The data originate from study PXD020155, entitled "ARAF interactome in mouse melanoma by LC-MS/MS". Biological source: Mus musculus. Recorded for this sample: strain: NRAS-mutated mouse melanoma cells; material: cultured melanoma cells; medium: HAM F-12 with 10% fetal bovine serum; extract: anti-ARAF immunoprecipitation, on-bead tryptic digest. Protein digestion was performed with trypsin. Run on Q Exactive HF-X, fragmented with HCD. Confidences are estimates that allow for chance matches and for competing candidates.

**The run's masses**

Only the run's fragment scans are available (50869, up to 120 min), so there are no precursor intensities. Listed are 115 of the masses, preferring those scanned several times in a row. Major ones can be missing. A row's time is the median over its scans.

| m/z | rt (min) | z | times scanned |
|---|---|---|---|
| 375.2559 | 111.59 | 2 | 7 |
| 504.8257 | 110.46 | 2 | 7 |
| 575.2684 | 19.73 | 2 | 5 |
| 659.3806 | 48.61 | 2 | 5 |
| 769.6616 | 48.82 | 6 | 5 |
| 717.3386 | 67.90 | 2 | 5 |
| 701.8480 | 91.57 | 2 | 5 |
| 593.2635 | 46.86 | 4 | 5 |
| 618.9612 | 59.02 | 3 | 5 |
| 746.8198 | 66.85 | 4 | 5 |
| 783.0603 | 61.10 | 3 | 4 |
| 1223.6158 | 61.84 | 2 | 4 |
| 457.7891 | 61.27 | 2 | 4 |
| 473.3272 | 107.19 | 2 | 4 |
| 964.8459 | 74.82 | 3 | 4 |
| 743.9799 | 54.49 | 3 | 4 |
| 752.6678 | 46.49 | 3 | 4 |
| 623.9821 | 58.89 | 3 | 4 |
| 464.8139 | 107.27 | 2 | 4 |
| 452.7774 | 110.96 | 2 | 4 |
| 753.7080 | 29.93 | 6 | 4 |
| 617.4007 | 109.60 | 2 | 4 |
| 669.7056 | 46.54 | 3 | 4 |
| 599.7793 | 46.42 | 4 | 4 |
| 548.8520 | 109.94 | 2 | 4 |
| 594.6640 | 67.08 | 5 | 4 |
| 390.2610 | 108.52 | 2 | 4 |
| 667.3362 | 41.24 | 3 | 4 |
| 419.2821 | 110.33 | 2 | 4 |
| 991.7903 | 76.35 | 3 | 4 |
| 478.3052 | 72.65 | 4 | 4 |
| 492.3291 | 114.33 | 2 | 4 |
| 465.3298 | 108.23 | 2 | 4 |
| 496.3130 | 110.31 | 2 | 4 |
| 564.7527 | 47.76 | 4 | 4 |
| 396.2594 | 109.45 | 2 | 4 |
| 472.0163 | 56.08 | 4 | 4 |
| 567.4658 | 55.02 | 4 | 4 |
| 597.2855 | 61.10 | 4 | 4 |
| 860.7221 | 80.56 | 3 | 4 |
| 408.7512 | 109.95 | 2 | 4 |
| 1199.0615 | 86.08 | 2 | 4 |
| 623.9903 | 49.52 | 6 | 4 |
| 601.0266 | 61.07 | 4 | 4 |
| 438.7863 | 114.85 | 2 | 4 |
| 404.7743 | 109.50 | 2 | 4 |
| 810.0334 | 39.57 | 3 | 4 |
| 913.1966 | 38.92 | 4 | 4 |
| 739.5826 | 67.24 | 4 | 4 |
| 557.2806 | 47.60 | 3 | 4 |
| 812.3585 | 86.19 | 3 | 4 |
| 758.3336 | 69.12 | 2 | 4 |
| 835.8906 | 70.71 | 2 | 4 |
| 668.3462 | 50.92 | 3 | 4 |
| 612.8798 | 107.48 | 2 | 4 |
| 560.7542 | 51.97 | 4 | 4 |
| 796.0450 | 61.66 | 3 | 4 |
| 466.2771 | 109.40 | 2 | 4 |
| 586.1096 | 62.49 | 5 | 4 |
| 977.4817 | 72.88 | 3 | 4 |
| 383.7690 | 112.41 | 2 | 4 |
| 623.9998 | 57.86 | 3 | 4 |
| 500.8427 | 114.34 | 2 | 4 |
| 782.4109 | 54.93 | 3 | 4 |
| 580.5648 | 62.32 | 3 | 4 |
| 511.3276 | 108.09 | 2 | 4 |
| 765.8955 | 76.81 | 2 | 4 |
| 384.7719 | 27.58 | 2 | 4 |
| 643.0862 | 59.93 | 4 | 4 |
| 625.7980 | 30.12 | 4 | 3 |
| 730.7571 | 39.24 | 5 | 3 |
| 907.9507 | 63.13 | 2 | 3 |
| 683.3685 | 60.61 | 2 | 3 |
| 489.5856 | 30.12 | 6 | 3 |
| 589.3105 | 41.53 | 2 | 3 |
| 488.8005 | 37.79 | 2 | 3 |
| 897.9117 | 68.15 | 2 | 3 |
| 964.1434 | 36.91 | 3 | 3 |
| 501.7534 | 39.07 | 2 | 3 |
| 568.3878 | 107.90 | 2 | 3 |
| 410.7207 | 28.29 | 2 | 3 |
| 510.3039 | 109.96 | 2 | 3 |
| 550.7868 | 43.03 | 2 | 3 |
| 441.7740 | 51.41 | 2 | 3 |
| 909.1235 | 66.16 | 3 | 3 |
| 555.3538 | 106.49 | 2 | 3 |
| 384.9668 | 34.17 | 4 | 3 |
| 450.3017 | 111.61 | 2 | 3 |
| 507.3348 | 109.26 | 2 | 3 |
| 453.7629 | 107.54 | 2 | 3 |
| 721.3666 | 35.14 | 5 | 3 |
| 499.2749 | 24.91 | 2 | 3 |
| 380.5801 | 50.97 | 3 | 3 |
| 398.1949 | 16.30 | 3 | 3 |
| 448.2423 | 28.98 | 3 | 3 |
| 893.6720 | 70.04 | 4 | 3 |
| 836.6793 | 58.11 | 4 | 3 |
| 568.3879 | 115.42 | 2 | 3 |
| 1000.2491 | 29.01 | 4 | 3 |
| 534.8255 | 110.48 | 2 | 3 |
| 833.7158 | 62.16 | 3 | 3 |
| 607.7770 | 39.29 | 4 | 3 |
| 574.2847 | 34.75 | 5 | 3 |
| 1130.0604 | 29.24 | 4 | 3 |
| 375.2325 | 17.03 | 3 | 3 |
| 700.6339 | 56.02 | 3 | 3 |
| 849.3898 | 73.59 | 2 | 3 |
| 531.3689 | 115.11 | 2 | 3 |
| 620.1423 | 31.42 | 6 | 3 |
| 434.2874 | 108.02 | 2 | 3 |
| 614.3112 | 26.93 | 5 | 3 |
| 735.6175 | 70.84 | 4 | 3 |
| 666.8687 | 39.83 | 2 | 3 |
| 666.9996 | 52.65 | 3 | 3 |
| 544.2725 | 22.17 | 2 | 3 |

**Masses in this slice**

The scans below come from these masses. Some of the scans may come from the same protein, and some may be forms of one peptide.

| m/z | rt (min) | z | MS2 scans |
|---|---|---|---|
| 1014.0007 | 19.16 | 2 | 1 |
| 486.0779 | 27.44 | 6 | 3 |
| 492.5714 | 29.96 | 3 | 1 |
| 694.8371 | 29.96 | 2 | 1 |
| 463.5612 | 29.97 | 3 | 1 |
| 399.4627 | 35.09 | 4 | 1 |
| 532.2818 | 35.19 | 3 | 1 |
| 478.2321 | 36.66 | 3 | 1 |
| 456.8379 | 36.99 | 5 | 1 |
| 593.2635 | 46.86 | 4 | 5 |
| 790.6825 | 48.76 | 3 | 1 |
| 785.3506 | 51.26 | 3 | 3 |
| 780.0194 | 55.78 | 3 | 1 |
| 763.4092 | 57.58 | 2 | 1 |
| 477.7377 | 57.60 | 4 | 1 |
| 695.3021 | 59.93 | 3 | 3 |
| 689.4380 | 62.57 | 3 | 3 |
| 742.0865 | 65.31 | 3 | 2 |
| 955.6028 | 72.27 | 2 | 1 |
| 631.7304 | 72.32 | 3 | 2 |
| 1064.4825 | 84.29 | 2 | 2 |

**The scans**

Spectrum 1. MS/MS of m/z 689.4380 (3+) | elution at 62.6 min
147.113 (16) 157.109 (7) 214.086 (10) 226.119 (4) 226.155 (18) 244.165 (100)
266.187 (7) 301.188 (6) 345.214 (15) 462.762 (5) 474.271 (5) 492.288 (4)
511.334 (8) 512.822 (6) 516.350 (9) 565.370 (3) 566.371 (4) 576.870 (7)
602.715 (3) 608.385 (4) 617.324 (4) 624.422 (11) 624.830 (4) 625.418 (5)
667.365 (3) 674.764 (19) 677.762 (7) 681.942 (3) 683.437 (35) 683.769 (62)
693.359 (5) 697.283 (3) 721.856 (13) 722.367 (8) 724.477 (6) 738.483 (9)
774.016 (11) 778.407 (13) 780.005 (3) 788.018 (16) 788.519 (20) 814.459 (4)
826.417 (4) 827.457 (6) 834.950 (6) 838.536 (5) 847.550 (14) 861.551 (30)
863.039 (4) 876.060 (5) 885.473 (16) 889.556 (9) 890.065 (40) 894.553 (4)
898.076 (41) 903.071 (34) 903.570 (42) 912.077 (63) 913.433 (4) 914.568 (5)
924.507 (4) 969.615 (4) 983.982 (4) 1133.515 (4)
Fragment annotation: y1 147.113, y2 244.165, y3 345.214, y4 492.288, y8 914.568, b4 511.334, b5 624.422, b8++ 512.822, b9++ 576.870, b11++ 681.942, b12++ 738.483, b13++ 788.018, b14++ 861.551, b15++ 912.077, y2-H2O 226.155, y4-H2O 474.271, b15-H2O++ 903.071, b15-NH3++ 903.570, parent-H2O+++ 683.437, parent-NH3+++ 683.769, b13++ M+1 788.519
Interpretation: RQILLPFRKPLIVFTPK - very high, 99%
Protein: 2-oxoglutarate dehydrogenase complex component E1 (Ogdh, Q60597)

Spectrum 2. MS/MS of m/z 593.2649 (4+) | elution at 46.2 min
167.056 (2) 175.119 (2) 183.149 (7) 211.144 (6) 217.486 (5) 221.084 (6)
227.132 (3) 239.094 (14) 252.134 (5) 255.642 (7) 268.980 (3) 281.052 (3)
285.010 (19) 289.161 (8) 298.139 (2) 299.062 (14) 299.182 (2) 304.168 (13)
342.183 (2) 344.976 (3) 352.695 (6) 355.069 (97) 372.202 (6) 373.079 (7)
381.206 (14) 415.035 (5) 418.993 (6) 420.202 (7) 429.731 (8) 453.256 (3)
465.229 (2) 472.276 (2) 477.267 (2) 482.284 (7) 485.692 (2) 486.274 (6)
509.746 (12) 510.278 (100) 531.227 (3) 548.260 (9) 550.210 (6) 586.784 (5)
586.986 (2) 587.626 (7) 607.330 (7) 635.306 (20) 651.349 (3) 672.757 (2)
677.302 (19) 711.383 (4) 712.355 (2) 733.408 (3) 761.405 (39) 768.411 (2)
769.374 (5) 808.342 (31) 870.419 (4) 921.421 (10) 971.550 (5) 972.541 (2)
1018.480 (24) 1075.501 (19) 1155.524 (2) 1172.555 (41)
Fragment annotation: y5 651.349, b4 465.229, b8++ 485.692, b9++ 550.210
Interpretation: RNGHNEM(+15.99)DEPM(+15.99)FTQPLMYK - low, 60%
Protein: 2-oxoglutarate dehydrogenase complex component E1 (Ogdh, Q60597), if the peptide is right

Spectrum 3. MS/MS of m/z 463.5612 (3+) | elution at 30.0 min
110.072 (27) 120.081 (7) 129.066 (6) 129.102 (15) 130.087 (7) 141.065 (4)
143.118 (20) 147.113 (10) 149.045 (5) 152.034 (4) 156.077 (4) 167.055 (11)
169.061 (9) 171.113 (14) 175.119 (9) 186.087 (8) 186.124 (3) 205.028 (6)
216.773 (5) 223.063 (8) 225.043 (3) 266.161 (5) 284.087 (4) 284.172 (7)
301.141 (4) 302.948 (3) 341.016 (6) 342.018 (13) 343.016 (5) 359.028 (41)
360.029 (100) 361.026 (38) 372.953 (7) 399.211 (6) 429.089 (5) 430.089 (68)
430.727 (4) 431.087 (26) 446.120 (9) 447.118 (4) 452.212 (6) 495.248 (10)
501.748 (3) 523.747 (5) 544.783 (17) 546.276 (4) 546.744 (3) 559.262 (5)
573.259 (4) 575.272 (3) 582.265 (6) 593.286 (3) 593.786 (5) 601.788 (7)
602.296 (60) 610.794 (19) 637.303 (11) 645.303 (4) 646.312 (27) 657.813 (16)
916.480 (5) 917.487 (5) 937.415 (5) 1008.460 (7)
Fragment annotation: y1 175.119, y3 399.211, y4 546.276, y7++ 430.727, y8++ 495.248, y9++ 544.783, y10++ 602.296, b2 186.087, y10-H2O++ 593.286, y10-NH3++ 593.786, y11-NH3++ 657.813, b2-NH3 169.061, b3-NH3 284.087, Imm-H 110.072, Imm-F 120.081
Interpretation: GQDVERGTFSHR - very high, 99%
Protein: 2-oxoglutarate dehydrogenase complex component E1 (Ogdh, Q60597)

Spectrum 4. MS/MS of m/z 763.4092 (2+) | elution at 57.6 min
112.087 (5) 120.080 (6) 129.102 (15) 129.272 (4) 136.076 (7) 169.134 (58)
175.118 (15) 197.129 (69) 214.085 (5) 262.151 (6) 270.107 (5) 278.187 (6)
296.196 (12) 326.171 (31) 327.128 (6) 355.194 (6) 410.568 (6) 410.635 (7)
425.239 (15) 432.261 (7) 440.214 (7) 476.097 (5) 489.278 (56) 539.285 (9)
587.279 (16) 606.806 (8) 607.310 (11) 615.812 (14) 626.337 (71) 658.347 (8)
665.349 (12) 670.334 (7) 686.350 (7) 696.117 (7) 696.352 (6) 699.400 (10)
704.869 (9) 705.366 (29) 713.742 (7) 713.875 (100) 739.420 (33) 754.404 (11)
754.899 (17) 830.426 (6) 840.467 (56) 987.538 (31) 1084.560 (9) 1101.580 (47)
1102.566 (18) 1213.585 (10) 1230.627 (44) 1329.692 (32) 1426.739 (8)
Fragment annotation: y1 175.118, y2 262.151, y4 432.261, y5 489.278, y6 626.337, y7 739.420, y8 840.467, y9 987.538, y10 1101.580, y11 1230.627, y11++ 615.812, y12 1329.692, y12++ 665.349, y13 1426.739, y13++ 713.875, b2 197.129, b3 296.196, b4 425.239, b5 539.285, b6 686.350, y10-NH3 1084.560, y11-NH3 1213.585, y11-H2O++ 606.806, y13-H2O++ 704.869, y13-NH3++ 705.366, b3-H2O 278.187, a2 169.134, parent-H2O++ 754.404, parent-NH3++ 754.899, int. PVE 326.171, int. PVEN 440.214, int. PVENF 587.279, Imm-R-NH3 112.087, Imm-F 120.080, y11-H2O++ M+1 607.310
Interpretation: VPVENFTIHGGLSR - very high, 99%
Protein: 2-oxoglutarate dehydrogenase complex component E1 (Ogdh, Q60597)

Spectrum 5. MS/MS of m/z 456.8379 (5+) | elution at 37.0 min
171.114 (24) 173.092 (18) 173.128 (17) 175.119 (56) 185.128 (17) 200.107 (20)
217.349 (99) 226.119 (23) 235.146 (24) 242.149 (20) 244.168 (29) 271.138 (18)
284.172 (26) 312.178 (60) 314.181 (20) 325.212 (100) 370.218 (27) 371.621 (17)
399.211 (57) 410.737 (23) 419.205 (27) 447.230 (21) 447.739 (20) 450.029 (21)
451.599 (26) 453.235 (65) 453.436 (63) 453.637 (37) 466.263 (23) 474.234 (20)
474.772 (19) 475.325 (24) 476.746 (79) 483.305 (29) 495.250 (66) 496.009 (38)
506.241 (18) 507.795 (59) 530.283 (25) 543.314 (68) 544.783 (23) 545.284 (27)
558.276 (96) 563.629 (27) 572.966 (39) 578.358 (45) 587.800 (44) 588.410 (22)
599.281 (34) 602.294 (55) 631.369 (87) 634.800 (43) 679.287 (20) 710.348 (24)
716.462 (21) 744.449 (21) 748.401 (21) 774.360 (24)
Against scan 3, this peptide measures about 891.49 Da heavier. Shared peaks include that scan's y1, y3, y8++, y9++ and y10++.
Fragment annotation: y1 175.119, y2 312.178, y3 399.211, y3++ 200.107, y8++ 495.250, y9++ 544.783, y10++ 602.294, b15+++ 545.284, b4-H2O 419.205, b9-H2O++ 466.263, b10-H2O++ 530.283, b11-H2O++ 587.800, parent-H2O^5 453.235, parent-NH3^5 453.436, parent-NH3^5 M+1 453.637
Interpretation: EGIHVRLSGQDVERGTFSHR - high, 90%
Protein: 2-oxoglutarate dehydrogenase complex component E1 (Ogdh, Q60597)

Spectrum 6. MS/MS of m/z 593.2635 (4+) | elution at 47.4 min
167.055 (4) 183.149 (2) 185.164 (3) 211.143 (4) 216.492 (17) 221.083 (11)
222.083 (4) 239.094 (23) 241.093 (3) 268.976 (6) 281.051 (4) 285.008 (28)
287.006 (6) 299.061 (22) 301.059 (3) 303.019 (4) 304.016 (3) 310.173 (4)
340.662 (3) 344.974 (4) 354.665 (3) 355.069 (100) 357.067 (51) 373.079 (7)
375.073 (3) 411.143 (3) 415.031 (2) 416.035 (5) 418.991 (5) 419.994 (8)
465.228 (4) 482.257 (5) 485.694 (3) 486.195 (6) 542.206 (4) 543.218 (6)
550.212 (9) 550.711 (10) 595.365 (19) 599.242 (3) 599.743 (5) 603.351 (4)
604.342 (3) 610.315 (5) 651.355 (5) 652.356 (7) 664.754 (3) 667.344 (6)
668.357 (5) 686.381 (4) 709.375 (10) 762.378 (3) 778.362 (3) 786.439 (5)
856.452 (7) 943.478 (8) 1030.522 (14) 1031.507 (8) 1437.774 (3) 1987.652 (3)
Fragment annotation: y2 310.173, y5 651.355, b4 465.228, b6++ 354.665, b8++ 485.694, b9++ 550.212, y6-NH3 762.378, b9++ M+1 550.711
Interpretation: RNGHNEM(+15.99)DEPM(+15.99)FTQPLMYK - moderate, 80% or RNGHNEM(+15.99)DEPMFTQPLM(+15.99)YK - very low, 10%
The peaks do not settle the modification site.
Protein: 2-oxoglutarate dehydrogenase complex component E1 (Ogdh, Q60597)

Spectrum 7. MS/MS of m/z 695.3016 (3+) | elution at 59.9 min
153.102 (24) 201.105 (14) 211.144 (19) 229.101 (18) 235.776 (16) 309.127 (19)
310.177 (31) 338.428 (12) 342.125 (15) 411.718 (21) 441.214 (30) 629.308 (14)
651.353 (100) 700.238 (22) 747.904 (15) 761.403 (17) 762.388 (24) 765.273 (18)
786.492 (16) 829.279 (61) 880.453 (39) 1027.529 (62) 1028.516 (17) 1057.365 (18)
Fragment annotation: y2 310.177, y3 441.214, y5 651.353, y7 880.453, y8 1027.529, b3 309.127, b6 700.238, b7 829.279, b9 1057.365, y6-NH3 762.388, int. PM-CO 201.105, int. PL 211.144, int. PM 229.101
Interpretation: GHNEM(+15.99)DEPMFTQPLMYK - very high, 99%
Protein: 2-oxoglutarate dehydrogenase complex component E1 (Ogdh, Q60597)

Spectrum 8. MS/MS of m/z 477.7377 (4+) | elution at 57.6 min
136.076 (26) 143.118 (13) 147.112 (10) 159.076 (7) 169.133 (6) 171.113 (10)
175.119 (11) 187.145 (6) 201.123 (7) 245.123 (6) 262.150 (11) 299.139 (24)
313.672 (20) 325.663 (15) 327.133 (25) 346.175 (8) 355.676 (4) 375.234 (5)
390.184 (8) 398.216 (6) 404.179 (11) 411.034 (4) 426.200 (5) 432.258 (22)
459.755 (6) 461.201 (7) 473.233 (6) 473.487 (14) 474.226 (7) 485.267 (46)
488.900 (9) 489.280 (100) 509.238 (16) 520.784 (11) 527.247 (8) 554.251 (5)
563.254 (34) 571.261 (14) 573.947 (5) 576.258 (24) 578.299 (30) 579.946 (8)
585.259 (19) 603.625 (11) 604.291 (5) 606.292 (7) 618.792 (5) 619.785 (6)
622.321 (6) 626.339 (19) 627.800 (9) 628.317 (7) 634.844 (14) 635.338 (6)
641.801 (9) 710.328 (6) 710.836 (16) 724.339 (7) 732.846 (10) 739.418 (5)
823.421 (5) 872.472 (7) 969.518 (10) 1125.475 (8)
Compared with scan 4, the neutral mass is about 382.12 Da heavier. Recurring here: that scan's y1, y2, y4, y5, y6 and y7.
Fragment annotation: y1 175.119, y2 262.150, y3 375.234, y4 432.258, y5 489.280, y6 626.339, y6++ 313.672, y7 739.418, y13++ 732.846, y13+++ 488.900, y16+++ 579.946, y17+++ 603.625, b2 171.113, b13++ 710.328, y2-NH3 245.123, y9-H2O 969.518, y9-H2O++ 485.267, y13-NH3++ 724.339, a2 143.118, parent-H2O++++ 473.233, parent-NH3++++ 473.487, int. AS 159.076, int. LS 201.123
Interpretation: VASSVPVENFTIHGGLSR plus a calcium ion in place of two protons (+37.947 Da), site not determined - high, 90%
Protein: 2-oxoglutarate dehydrogenase complex component E1 (Ogdh, Q60597)

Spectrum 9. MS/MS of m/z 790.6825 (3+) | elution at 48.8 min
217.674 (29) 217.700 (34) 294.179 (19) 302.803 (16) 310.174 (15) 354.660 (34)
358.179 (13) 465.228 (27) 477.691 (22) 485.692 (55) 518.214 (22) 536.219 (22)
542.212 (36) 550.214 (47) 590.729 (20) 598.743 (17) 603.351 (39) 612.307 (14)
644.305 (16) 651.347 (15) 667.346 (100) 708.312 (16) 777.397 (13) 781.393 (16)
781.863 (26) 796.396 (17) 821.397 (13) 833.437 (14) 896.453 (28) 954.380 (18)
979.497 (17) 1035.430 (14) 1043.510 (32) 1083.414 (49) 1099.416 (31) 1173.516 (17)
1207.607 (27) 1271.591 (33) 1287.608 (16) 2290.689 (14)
Fragment annotation: y2 310.174, y5 667.346, y7 896.453, y8 1043.510, y10 1287.608, y10++ 644.305, b4 465.228, b6 708.312, b6++ 354.660, b8 954.380, b8++ 477.691, b9 1083.414, b9++ 542.212, b10++ 590.729, y9-NH3 1173.516, y10-CH4SO++ 612.307, int. PLM(+15.99) 358.179
Interpretation: RNGHNEMDEPM(+15.99)FTQPLM(+15.99)YK - high, 90%
Protein: 2-oxoglutarate dehydrogenase complex component E1 (Ogdh, Q60597)

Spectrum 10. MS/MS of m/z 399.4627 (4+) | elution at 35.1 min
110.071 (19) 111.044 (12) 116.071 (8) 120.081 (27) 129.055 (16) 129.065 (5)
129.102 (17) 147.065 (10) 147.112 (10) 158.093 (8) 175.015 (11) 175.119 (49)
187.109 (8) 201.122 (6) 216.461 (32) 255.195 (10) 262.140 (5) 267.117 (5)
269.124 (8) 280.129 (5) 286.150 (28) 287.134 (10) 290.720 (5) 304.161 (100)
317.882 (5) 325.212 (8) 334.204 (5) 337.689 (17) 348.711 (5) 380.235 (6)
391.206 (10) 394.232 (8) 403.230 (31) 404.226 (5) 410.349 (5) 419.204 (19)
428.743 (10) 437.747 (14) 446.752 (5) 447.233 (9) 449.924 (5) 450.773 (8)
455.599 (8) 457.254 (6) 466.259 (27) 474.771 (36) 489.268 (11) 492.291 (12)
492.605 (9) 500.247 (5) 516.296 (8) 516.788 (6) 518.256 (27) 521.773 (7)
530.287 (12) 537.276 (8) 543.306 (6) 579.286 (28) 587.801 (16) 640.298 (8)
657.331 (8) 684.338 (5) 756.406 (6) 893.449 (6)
Fragment annotation: y1 175.119, y2 304.161, y3 403.230, y4 518.256, y13+++ 489.268, b8++ 446.752, y1-NH3 158.093, y2-H2O 286.150, y2-NH3 287.134, y4-H2O 500.247, b4-H2O 419.204, b6-H2O++ 337.689, b7-H2O++ 394.232, b8-H2O++ 437.747, b9-H2O++ 466.259, b11-H2O++ 587.801, int. LS 201.122, Imm-H 110.071
Interpretation: EGIHVRLSGQDVER - very high, 99%
Protein: 2-oxoglutarate dehydrogenase complex component E1 (Ogdh, Q60597)

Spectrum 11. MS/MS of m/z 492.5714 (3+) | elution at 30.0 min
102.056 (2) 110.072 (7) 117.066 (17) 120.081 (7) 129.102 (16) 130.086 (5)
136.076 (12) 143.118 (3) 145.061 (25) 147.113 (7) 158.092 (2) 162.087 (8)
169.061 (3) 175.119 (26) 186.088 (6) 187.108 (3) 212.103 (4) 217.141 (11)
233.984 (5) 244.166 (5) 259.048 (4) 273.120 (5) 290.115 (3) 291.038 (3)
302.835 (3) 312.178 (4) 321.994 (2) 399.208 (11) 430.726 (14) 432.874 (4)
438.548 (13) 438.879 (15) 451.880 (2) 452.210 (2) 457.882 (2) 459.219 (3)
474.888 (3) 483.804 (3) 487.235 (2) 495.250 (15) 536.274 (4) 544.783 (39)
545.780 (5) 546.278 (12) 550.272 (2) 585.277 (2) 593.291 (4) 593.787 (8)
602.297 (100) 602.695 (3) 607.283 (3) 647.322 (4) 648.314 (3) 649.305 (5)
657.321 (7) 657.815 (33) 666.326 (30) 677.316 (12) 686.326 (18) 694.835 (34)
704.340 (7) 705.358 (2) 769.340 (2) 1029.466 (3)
Compared with scan 3, this peptide measures about 87.03 Da heavier. Recurring here: that scan's y1, y3, y4, y7++, y8++, y9++ and y10++. Shifted by that mass: that scan's b2 to 273.120 (b3 here).
Fragment annotation: y1 175.119, y2 312.178, y3 399.208, y4 546.278, y5 647.322, y6 704.340, y7++ 430.726, y8++ 495.250, y9++ 544.783, y10++ 602.297, y11++ 666.326, y12++ 694.835, b2 145.061, b3 273.120, y1-NH3 158.092, y9-NH3++ 536.274, y10-H2O++ 593.291, y10-NH3++ 593.787, y11-H2O++ 657.321, y11-NH3++ 657.815, a2 117.066, int. GQ 186.088, Imm-E 102.056, Imm-H 110.072, Imm-F 120.081
Interpretation: SGQDVERGTFSHR - very high, 99%
Protein: 2-oxoglutarate dehydrogenase complex component E1 (Ogdh, Q60597)

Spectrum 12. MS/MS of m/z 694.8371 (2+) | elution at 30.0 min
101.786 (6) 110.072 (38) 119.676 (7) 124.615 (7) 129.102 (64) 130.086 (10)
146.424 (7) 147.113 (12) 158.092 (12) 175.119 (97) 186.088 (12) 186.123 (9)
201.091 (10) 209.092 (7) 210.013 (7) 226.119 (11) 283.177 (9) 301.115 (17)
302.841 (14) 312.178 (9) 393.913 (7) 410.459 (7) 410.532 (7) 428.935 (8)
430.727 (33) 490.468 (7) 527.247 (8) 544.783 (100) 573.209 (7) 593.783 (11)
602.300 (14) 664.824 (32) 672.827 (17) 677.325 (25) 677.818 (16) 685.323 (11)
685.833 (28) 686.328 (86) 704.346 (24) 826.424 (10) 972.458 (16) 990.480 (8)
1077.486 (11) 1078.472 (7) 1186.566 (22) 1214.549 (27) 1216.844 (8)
Same neutral mass as scan 3, at another charge and at about the same time. Recurring here: that scan's b2, y1, y7++, y9++ and y10++.
Fragment annotation: y1 175.119, y2 312.178, y6 704.346, y7++ 430.727, y9++ 544.783, y10++ 602.300, b2 186.088, b3 301.115, b6 685.323, b9 990.480, b10 1077.486, b11 1214.549, y10-NH3 1186.566, y10-NH3++ 593.783, b9-H2O 972.458, a2 158.092, parent-H2O++ 685.833, parent-NH3++ 686.328, Imm-H 110.072
Interpretation: GQDVERGTFSHR - very high, 99%
Protein: 2-oxoglutarate dehydrogenase complex component E1 (Ogdh, Q60597)

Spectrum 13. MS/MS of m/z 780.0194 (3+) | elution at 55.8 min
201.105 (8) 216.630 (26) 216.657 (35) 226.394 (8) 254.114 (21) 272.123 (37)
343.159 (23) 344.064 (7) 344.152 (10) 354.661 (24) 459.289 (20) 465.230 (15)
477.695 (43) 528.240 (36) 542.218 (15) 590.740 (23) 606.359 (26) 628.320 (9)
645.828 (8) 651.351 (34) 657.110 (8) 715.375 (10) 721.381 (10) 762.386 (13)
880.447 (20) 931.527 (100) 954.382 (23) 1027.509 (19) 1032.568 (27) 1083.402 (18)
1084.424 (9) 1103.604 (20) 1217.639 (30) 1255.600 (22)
Compared with scan 9, the neutral mass is about 31.99 Da lighter. Recurring here: scan 9's b4, b6++, b8, b8++, b9++ and b10++.
Fragment annotation: y5 651.351, y7 880.447, b4 465.230, b6++ 354.661, b8 954.382, b8++ 477.695, b9++ 542.218, b10++ 590.740, y6-NH3 762.386
Interpretation: RNGHNEMDEPMFTQPLMYK - high, 90%
Protein: 2-oxoglutarate dehydrogenase complex component E1 (Ogdh, Q60597)

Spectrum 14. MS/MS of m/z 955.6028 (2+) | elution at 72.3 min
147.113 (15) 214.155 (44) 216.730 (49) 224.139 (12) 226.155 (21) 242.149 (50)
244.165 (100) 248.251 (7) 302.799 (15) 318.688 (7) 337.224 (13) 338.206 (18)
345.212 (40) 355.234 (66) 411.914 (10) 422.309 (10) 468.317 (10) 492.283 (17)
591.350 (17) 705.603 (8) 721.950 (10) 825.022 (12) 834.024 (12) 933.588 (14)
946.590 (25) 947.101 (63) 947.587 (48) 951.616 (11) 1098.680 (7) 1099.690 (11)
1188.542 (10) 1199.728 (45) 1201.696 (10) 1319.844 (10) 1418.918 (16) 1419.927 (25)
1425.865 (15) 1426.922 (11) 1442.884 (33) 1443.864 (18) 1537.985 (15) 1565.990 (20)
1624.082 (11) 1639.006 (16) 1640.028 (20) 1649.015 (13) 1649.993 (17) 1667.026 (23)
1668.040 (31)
Against scan 1, the neutral mass is about 156.10 Da lighter. Recurring here: that scan's y1, y2, y3 and y4. Shifted by that mass, divided by the ion's charge: that scan's b4 to 355.234 (b3 here), b5 to 468.317 (b4 here), b15++ to 834.024 (b14++ here).
Fragment annotation: y1 147.113, y2 244.165, y3 345.212, y4 492.283, y5 591.350, y12 1442.884, y12++ 721.950, b2 242.149, b3 355.234, b4 468.317, b11 1319.844, b12 1418.918, b13 1565.990, b14 1667.026, b14++ 834.024, y2-H2O 226.155, y12-NH3 1425.865, b2-H2O 224.139, b3-H2O 337.224, b3-NH3 338.206, b14-H2O 1649.015, b14-H2O++ 825.022, a2 214.155, parent-H2O++ 946.590, b12 M+1 1419.927, b14 M+1 1668.040
Interpretation: QILLPFRKPLIVFTPK - very high, 99%
Protein: 2-oxoglutarate dehydrogenase complex component E1 (Ogdh, Q60597)

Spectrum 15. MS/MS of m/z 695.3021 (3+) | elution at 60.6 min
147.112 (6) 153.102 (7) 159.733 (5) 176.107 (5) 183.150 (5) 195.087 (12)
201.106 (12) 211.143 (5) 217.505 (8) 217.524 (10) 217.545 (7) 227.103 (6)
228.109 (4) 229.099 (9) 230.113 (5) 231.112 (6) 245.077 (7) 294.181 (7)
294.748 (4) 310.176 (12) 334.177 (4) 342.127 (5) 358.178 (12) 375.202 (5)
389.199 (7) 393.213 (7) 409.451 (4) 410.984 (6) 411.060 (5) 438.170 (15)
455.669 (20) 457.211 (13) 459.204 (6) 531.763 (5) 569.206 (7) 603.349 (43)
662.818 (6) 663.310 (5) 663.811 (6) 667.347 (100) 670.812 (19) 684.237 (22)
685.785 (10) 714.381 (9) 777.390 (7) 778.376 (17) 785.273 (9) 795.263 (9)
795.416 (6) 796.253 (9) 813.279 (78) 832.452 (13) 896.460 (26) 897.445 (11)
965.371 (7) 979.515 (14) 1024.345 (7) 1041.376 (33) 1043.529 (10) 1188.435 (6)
Compared with scan 9, this peptide measures about 286.14 Da lighter. Recurring here: that scan's y2, y5, y7 and y8.
Fragment annotation: y1 147.112, y2 310.176, y3 457.211, y5 667.347, y5++ 334.177, y6 795.416, y7 896.460, y8 1043.529, b2 195.087, b4 438.170, b5 569.206, b6 684.237, b7 813.279, b8++ 455.669, b9 1041.376, b10 1188.435, y3-CH4SO 393.213, y5-CH4SO 603.349, y6-NH3 778.376, y7-CH4SO 832.452, b7-H2O 795.263, b7-NH3 796.253, b9-NH3 1024.345, int. PL-CO 183.150, int. PM-CO 201.106, int. PL 211.143, int. EP 227.103, int. PM 229.099, int. TQ 230.113, int. DE 245.077, int. DEP 342.127, int. PLM(+15.99) 358.178
Interpretation: GHNEMDEPMFTQPLM(+15.99)YK - very high, 99%
Protein: 2-oxoglutarate dehydrogenase complex component E1 (Ogdh, Q60597)

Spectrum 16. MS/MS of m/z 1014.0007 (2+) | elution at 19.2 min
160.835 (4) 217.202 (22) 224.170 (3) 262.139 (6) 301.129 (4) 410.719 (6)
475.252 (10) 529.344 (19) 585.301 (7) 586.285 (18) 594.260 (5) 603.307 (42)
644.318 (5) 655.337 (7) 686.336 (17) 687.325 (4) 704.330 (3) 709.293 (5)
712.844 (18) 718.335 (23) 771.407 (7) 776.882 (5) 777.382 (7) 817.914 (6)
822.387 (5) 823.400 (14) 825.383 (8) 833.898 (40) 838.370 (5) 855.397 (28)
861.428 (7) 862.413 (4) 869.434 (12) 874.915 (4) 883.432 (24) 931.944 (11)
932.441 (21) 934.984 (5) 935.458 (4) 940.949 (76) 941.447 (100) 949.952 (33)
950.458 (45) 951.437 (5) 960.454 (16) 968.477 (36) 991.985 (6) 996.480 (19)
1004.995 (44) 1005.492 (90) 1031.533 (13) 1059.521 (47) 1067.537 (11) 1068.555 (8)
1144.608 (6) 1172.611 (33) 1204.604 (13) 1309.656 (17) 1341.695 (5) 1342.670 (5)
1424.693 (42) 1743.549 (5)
Fragment annotation: y2 262.139, y4 475.252, y5 603.307, y6 718.335, y7 855.397, y8 968.477, y9 1067.537, y10 1204.604, y13++ 817.914, y14++ 861.428, b6 686.336, b7 823.400, b8 960.454, b9 1059.521, b10 1172.611, b11 1309.656, b11++ 655.337, b12 1424.693, b12++ 712.844, b13++ 776.882, b14++ 833.898, b15++ 883.432, b16++ 940.949, y5-H2O 585.301, y5-NH3 586.285, y7-NH3 838.370, y8-H2O 950.458, b12-NH3++ 704.330, b14-NH3++ 825.383, b15-NH3++ 874.915, b16-H2O++ 931.944, b16-NH3++ 932.441, a9 1031.533, a10 1144.608, parent-H2O++ 1004.995, parent-NH3++ 1005.492, b13++ M+1 777.382, b16++ M+1 941.447
Interpretation: GTFSHRHHVLHDQNVDK - very high, 99%
Protein: 2-oxoglutarate dehydrogenase complex component E1 (Ogdh, Q60597)

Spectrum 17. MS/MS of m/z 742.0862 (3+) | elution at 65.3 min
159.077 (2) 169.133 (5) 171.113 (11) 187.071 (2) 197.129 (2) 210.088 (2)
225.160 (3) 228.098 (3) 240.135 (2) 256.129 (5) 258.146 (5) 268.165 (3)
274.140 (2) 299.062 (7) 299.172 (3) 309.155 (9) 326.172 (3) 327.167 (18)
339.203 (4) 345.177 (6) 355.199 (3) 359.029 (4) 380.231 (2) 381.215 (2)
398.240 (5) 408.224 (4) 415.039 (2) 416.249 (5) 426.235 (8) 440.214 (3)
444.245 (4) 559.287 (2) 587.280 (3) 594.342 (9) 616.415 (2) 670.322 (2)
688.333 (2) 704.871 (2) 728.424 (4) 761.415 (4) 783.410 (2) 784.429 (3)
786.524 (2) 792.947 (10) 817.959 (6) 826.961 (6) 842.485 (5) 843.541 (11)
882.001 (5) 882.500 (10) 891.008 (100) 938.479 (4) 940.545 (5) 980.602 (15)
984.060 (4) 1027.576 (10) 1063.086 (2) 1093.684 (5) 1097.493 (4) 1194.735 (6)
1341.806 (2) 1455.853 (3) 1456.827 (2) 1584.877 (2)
Fragment annotation: y5 616.415, y7 786.524, y8 843.541, y9 980.602, y10 1093.684, y11 1194.735, y12 1341.806, y13 1455.853, y13++ 728.424, y14 1584.877, y14++ 792.947, y15++ 842.485, y16++ 891.008, y17++ 940.545, y18++ 984.060, y19++ 1027.576, y20++ 1063.086, b2 171.113, b3 258.146, b4 345.177, b5 444.245, y14-NH3++ 784.429, y16-H2O++ 882.001, y16-NH3++ 882.500, b3-H2O 240.135, b4-H2O 327.167, b5-H2O 426.235, a5 416.249, int. AS 159.077, int. VP-CO 169.133, int. VP 197.129, int. SSV-H2O 256.129, int. SSV 274.140, int. PVE 326.172, int. PVEN 440.214, int. PVENF 587.280, int. PVENFT 688.333
Interpretation: VASSVPVENFTIHGGLSRILK - very high, 99%
Protein: 2-oxoglutarate dehydrogenase complex component E1 (Ogdh, Q60597)

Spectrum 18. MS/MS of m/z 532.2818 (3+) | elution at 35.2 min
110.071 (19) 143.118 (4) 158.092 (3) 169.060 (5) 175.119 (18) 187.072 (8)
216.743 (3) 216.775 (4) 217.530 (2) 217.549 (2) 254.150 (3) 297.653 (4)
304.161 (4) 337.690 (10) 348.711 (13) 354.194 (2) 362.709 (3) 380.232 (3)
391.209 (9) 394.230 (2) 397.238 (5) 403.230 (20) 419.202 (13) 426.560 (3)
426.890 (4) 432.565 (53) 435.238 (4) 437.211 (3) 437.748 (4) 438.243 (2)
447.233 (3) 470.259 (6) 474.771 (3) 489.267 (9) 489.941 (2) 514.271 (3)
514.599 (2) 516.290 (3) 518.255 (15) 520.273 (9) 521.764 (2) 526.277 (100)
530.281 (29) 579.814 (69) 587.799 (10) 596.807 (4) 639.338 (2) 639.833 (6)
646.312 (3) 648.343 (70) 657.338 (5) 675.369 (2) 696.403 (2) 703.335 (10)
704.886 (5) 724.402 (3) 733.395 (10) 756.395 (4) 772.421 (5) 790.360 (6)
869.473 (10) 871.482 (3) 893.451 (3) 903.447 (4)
Same neutral mass as scan 10, in a different charge state and at about the same time. Shared peaks include that scan's y1, y2, y3 and y4.
Fragment annotation: y1 175.119, y2 304.161, y3 403.230, y4 518.255, y5 646.312, y6 703.335, y7 790.360, y8 903.447, y9++ 530.281, y10++ 579.814, y11++ 648.343, y11+++ 432.565, y12++ 704.886, y12+++ 470.259, y13++ 733.395, b2 187.072, b4 437.211, b11++ 596.807, y1-NH3 158.092, y9-NH3++ 521.764, y11-H2O++ 639.338, y11-NH3++ 639.833, b2-H2O 169.060, b4-H2O 419.202, b6-H2O++ 337.690, b7-H2O++ 394.230, b8-H2O++ 437.748, b8-NH3++ 438.243, b11-H2O++ 587.799, parent-H2O+++ 526.277, Imm-H 110.071
Interpretation: EGIHVRLSGQDVER - very high, 99%
Protein: 2-oxoglutarate dehydrogenase complex component E1 (Ogdh, Q60597)
Apparently also in the isolation window: DRKNPLPPSVGVADK (3+), giving y5 489.267, b4 514.271, y7 675.369, y8 772.421, y9 869.473

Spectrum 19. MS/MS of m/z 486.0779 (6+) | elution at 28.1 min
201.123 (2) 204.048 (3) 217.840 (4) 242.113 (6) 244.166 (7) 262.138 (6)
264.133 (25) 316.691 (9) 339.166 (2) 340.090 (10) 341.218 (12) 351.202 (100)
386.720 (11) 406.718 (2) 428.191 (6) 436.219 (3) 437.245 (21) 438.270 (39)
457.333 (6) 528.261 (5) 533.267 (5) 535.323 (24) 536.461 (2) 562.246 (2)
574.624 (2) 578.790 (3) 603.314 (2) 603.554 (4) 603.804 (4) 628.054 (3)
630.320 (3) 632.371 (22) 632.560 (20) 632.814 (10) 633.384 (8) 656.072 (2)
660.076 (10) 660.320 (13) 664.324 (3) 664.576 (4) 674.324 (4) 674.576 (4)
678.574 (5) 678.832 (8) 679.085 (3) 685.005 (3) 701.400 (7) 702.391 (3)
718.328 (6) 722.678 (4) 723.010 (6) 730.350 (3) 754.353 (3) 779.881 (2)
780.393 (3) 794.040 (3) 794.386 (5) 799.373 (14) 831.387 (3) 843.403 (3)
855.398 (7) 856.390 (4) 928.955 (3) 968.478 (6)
Compared with scan 16, this peptide measures about 884.44 Da heavier. Recurring here: that scan's y2, y5, y6, y7 and y8.
Fragment annotation: y2 262.138, y5 603.314, y6 718.328, y7 855.398, y8 968.478, y14+++ 574.624, b2 201.123
Interpretation: LSGQDVERGTFSHRHHVLHDQNVDK - high, 90%
Protein: 2-oxoglutarate dehydrogenase complex component E1 (Ogdh, Q60597)

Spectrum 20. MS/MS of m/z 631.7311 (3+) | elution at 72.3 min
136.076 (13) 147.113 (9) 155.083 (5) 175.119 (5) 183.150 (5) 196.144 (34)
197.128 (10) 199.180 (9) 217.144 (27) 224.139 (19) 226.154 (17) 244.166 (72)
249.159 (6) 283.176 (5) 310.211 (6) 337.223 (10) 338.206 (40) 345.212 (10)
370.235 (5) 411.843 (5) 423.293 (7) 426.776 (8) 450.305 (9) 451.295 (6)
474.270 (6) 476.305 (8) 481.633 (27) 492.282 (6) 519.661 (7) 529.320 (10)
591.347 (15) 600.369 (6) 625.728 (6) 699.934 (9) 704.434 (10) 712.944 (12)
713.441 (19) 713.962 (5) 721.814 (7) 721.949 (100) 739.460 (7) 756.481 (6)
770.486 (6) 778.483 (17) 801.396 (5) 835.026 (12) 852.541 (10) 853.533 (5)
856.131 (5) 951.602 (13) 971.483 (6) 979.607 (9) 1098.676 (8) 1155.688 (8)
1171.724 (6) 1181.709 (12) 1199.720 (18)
Relative to scan 14, the neutral mass is about 17.02 Da lighter. The peaks in common include that scan's y1, y2, y3, y4, y5 and y12++. Shifted by that mass: that scan's b3 to 338.206, b4 to 451.295.
Fragment annotation: y1 147.113, y2 244.166, y3 345.212, y4 492.282, y5 591.347, y6 704.434, y12++ 721.949, y13++ 778.483, y14++ 835.026, b3 338.206, b4 451.295, b8 979.607, y2-H2O 226.154, y4-H2O 474.270, y12-H2O++ 712.944, y12-NH3++ 713.441, b10-H2O 1171.724, a2 197.128, a3 310.211, a4 423.293, parent-H2O+++ 625.728, int. PFRK 529.320, int. PFRKPL 739.460
Interpretation: (-17.03)-QILLPFRKPLIVFTPK - very high, 99%
Protein: 2-oxoglutarate dehydrogenase complex component E1 (Ogdh, Q60597)

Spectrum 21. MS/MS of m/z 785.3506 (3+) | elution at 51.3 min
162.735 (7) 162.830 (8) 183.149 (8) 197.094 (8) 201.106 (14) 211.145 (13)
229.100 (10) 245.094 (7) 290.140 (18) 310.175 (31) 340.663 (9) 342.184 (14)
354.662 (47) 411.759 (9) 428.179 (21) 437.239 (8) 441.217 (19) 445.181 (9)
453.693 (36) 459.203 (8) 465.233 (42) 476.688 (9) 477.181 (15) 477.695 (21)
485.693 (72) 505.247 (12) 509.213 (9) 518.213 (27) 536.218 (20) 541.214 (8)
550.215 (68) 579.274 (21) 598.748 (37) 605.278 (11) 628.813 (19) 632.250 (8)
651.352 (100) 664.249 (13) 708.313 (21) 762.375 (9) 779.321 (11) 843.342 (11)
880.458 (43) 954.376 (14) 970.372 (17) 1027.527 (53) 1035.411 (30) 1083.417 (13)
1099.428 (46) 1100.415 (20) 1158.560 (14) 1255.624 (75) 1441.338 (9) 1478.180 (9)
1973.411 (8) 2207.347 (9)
Relative to scan 9, the neutral mass is about 16.00 Da lighter. Recurring here: that scan's b4, b6, b6++ and y2. Moved by the same mass: scan 9's y5 to 651.352, y7 to 880.458, y8 to 1027.527.
Fragment annotation: y2 310.175, y3 441.217, y5 651.352, y7 880.458, y8 1027.527, y9 1158.560, y10 1255.624, b4 465.233, b5 579.274, b5++ 290.140, b6 708.313, b6++ 354.662, b7++ 428.179, b8 970.372, b8++ 485.693, b9 1099.428, b9++ 550.215, b10++ 598.748, y6-NH3 762.375, b8-H2O++ 476.688, b8-NH3++ 477.181, b9-H2O++ 541.214, b13-H2O++ 779.321, b14-H2O++ 843.342, a4 437.239, int. PL-CO 183.149, int. PM-CO 201.106, int. PL 211.145, int. PM 229.100, int. PLM 342.184, int. PLMY 505.247, int. PMFTQ 605.278
Interpretation: RNGHNEM(+15.99)DEPMFTQPLMYK - very high, 99%
Protein: 2-oxoglutarate dehydrogenase complex component E1 (Ogdh, Q60597)

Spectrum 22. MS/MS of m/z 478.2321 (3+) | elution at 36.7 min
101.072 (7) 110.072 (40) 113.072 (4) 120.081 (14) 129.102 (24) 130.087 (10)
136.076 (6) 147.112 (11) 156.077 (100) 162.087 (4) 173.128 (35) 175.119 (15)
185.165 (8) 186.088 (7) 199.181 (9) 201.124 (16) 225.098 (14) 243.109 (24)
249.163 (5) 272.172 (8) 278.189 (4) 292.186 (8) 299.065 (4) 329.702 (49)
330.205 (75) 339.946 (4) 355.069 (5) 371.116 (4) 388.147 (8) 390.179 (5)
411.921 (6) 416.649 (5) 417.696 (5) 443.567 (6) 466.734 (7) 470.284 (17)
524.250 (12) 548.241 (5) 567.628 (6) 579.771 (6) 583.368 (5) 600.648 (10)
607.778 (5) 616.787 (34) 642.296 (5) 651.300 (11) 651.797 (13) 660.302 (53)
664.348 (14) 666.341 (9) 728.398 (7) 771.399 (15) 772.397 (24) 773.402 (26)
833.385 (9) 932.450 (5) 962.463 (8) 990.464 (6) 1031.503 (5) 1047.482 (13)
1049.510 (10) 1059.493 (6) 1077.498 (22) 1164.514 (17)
Fragment annotation: y1 156.077, y2 243.109, y3 390.179, y5 548.241, y7 833.385, y8 932.450, y8++ 466.734, y9 1047.482, y9++ 524.250, y11++ 616.787, y12++ 660.302, b2 201.124, y2-H2O 225.098, y10-NH3++ 579.771, y11-H2O++ 607.778, y12-H2O++ 651.300, y12-NH3++ 651.797, a2 173.128, int. GQ 186.088, int. SGQD 388.147, Imm-Q 101.072, Imm-H 110.072, Imm-F 120.081
Interpretation: LSGQDVERGTFSH - very high, 99%
Protein: 2-oxoglutarate dehydrogenase complex component E1 (Ogdh, Q60597)

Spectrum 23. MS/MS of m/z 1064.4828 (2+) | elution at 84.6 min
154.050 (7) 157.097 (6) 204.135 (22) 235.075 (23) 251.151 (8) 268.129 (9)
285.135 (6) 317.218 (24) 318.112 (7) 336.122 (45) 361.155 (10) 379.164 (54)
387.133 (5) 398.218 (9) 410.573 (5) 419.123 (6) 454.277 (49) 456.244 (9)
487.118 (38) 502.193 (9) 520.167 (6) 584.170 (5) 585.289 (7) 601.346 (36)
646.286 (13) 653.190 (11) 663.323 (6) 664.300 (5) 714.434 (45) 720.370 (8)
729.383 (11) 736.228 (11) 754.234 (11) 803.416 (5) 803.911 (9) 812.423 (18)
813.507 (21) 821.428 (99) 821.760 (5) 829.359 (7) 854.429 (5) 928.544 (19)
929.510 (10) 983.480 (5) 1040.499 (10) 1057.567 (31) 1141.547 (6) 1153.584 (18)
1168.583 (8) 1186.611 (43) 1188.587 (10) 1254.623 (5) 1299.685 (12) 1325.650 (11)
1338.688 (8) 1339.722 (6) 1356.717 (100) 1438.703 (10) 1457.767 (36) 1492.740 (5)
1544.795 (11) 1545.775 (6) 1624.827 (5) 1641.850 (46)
Fragment annotation: y2 204.135, y3 317.218, y4 454.277, y5 601.346, y6 714.434, y9 1057.567, y10 1186.611, y11 1299.685, y12 1356.717, y13 1457.767, y13++ 729.383, y14 1544.795, y15 1641.850, y15++ 821.428, b2 235.075, b3 336.122, b4 487.118, b5 584.170, y15-NH3 1624.827, y15-H2O++ 812.423, b3-H2O 318.112, b5-CH4SO 520.167, b6-H2O 653.190, b7-H2O 754.234, int. HI 251.151, int. FH 285.135, int. LFH 398.218, int. PSTGL 456.244, int. PSTGLE 585.289
Interpretation: SM(+15.99)TC(+47.98)PSTGLEEDVLFHIGK - high, 90%
Protein: 2-oxoglutarate dehydrogenase complex component E1 (Ogdh, Q60597)

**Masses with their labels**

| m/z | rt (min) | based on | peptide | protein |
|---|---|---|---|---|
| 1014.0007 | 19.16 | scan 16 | GTFSHRHHVLHDQNVDK | Ogdh |
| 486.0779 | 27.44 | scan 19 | LSGQDVERGTFSHRHHVLHDQNVDK | Ogdh |
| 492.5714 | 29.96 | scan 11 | SGQDVERGTFSHR | Ogdh |
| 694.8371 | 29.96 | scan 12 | GQDVERGTFSHR | Ogdh |
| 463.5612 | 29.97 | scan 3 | GQDVERGTFSHR | Ogdh |
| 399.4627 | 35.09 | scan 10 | EGIHVRLSGQDVER | Ogdh |
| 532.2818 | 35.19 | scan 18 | EGIHVRLSGQDVER | Ogdh |
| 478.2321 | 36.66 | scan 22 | LSGQDVERGTFSH | Ogdh |
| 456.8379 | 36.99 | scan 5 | EGIHVRLSGQDVERGTFSHR | Ogdh |
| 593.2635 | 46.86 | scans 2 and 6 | RNGHNEM(+15.99)DEPM(+15.99)FTQPLMYK (site uncertain) | Ogdh |
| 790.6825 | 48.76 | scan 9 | RNGHNEMDEPM(+15.99)FTQPLM(+15.99)YK | Ogdh |
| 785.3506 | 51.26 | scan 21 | RNGHNEM(+15.99)DEPMFTQPLMYK | Ogdh |
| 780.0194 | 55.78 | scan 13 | RNGHNEMDEPMFTQPLMYK | Ogdh |
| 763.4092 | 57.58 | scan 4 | VPVENFTIHGGLSR | Ogdh |
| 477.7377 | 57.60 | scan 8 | VASSVPVENFTIHGGLSR, carrying a calcium ion in place of two protons (+37.947 Da) at an undetermined site | Ogdh |
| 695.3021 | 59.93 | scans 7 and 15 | GHNEMDEPMFTQPLM(+15.99)YK | Ogdh |
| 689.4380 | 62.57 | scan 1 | RQILLPFRKPLIVFTPK | Ogdh |
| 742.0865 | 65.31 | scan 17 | VASSVPVENFTIHGGLSRILK | Ogdh |
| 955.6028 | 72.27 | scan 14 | QILLPFRKPLIVFTPK | Ogdh |
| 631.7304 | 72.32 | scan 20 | (-17.03)-QILLPFRKPLIVFTPK | Ogdh |
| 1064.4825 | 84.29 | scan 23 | SM(+15.99)TC(+47.98)PSTGLEEDVLFHIGK | Ogdh |

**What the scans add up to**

- Scans 1, 3, 4, 5, 6, 7, 8, 9, 10, 11, 12, 13, 14, 15, 16, 17, 18, 19, 20, 21, 22 and 23: 15 peptides of 2-oxoglutarate dehydrogenase complex component E1 (Ogdh, Q60597). These scans cover residues 510-528, 601-640, 667-697 and 844-860 of its 1023 residues. Scan 2 may belong here too.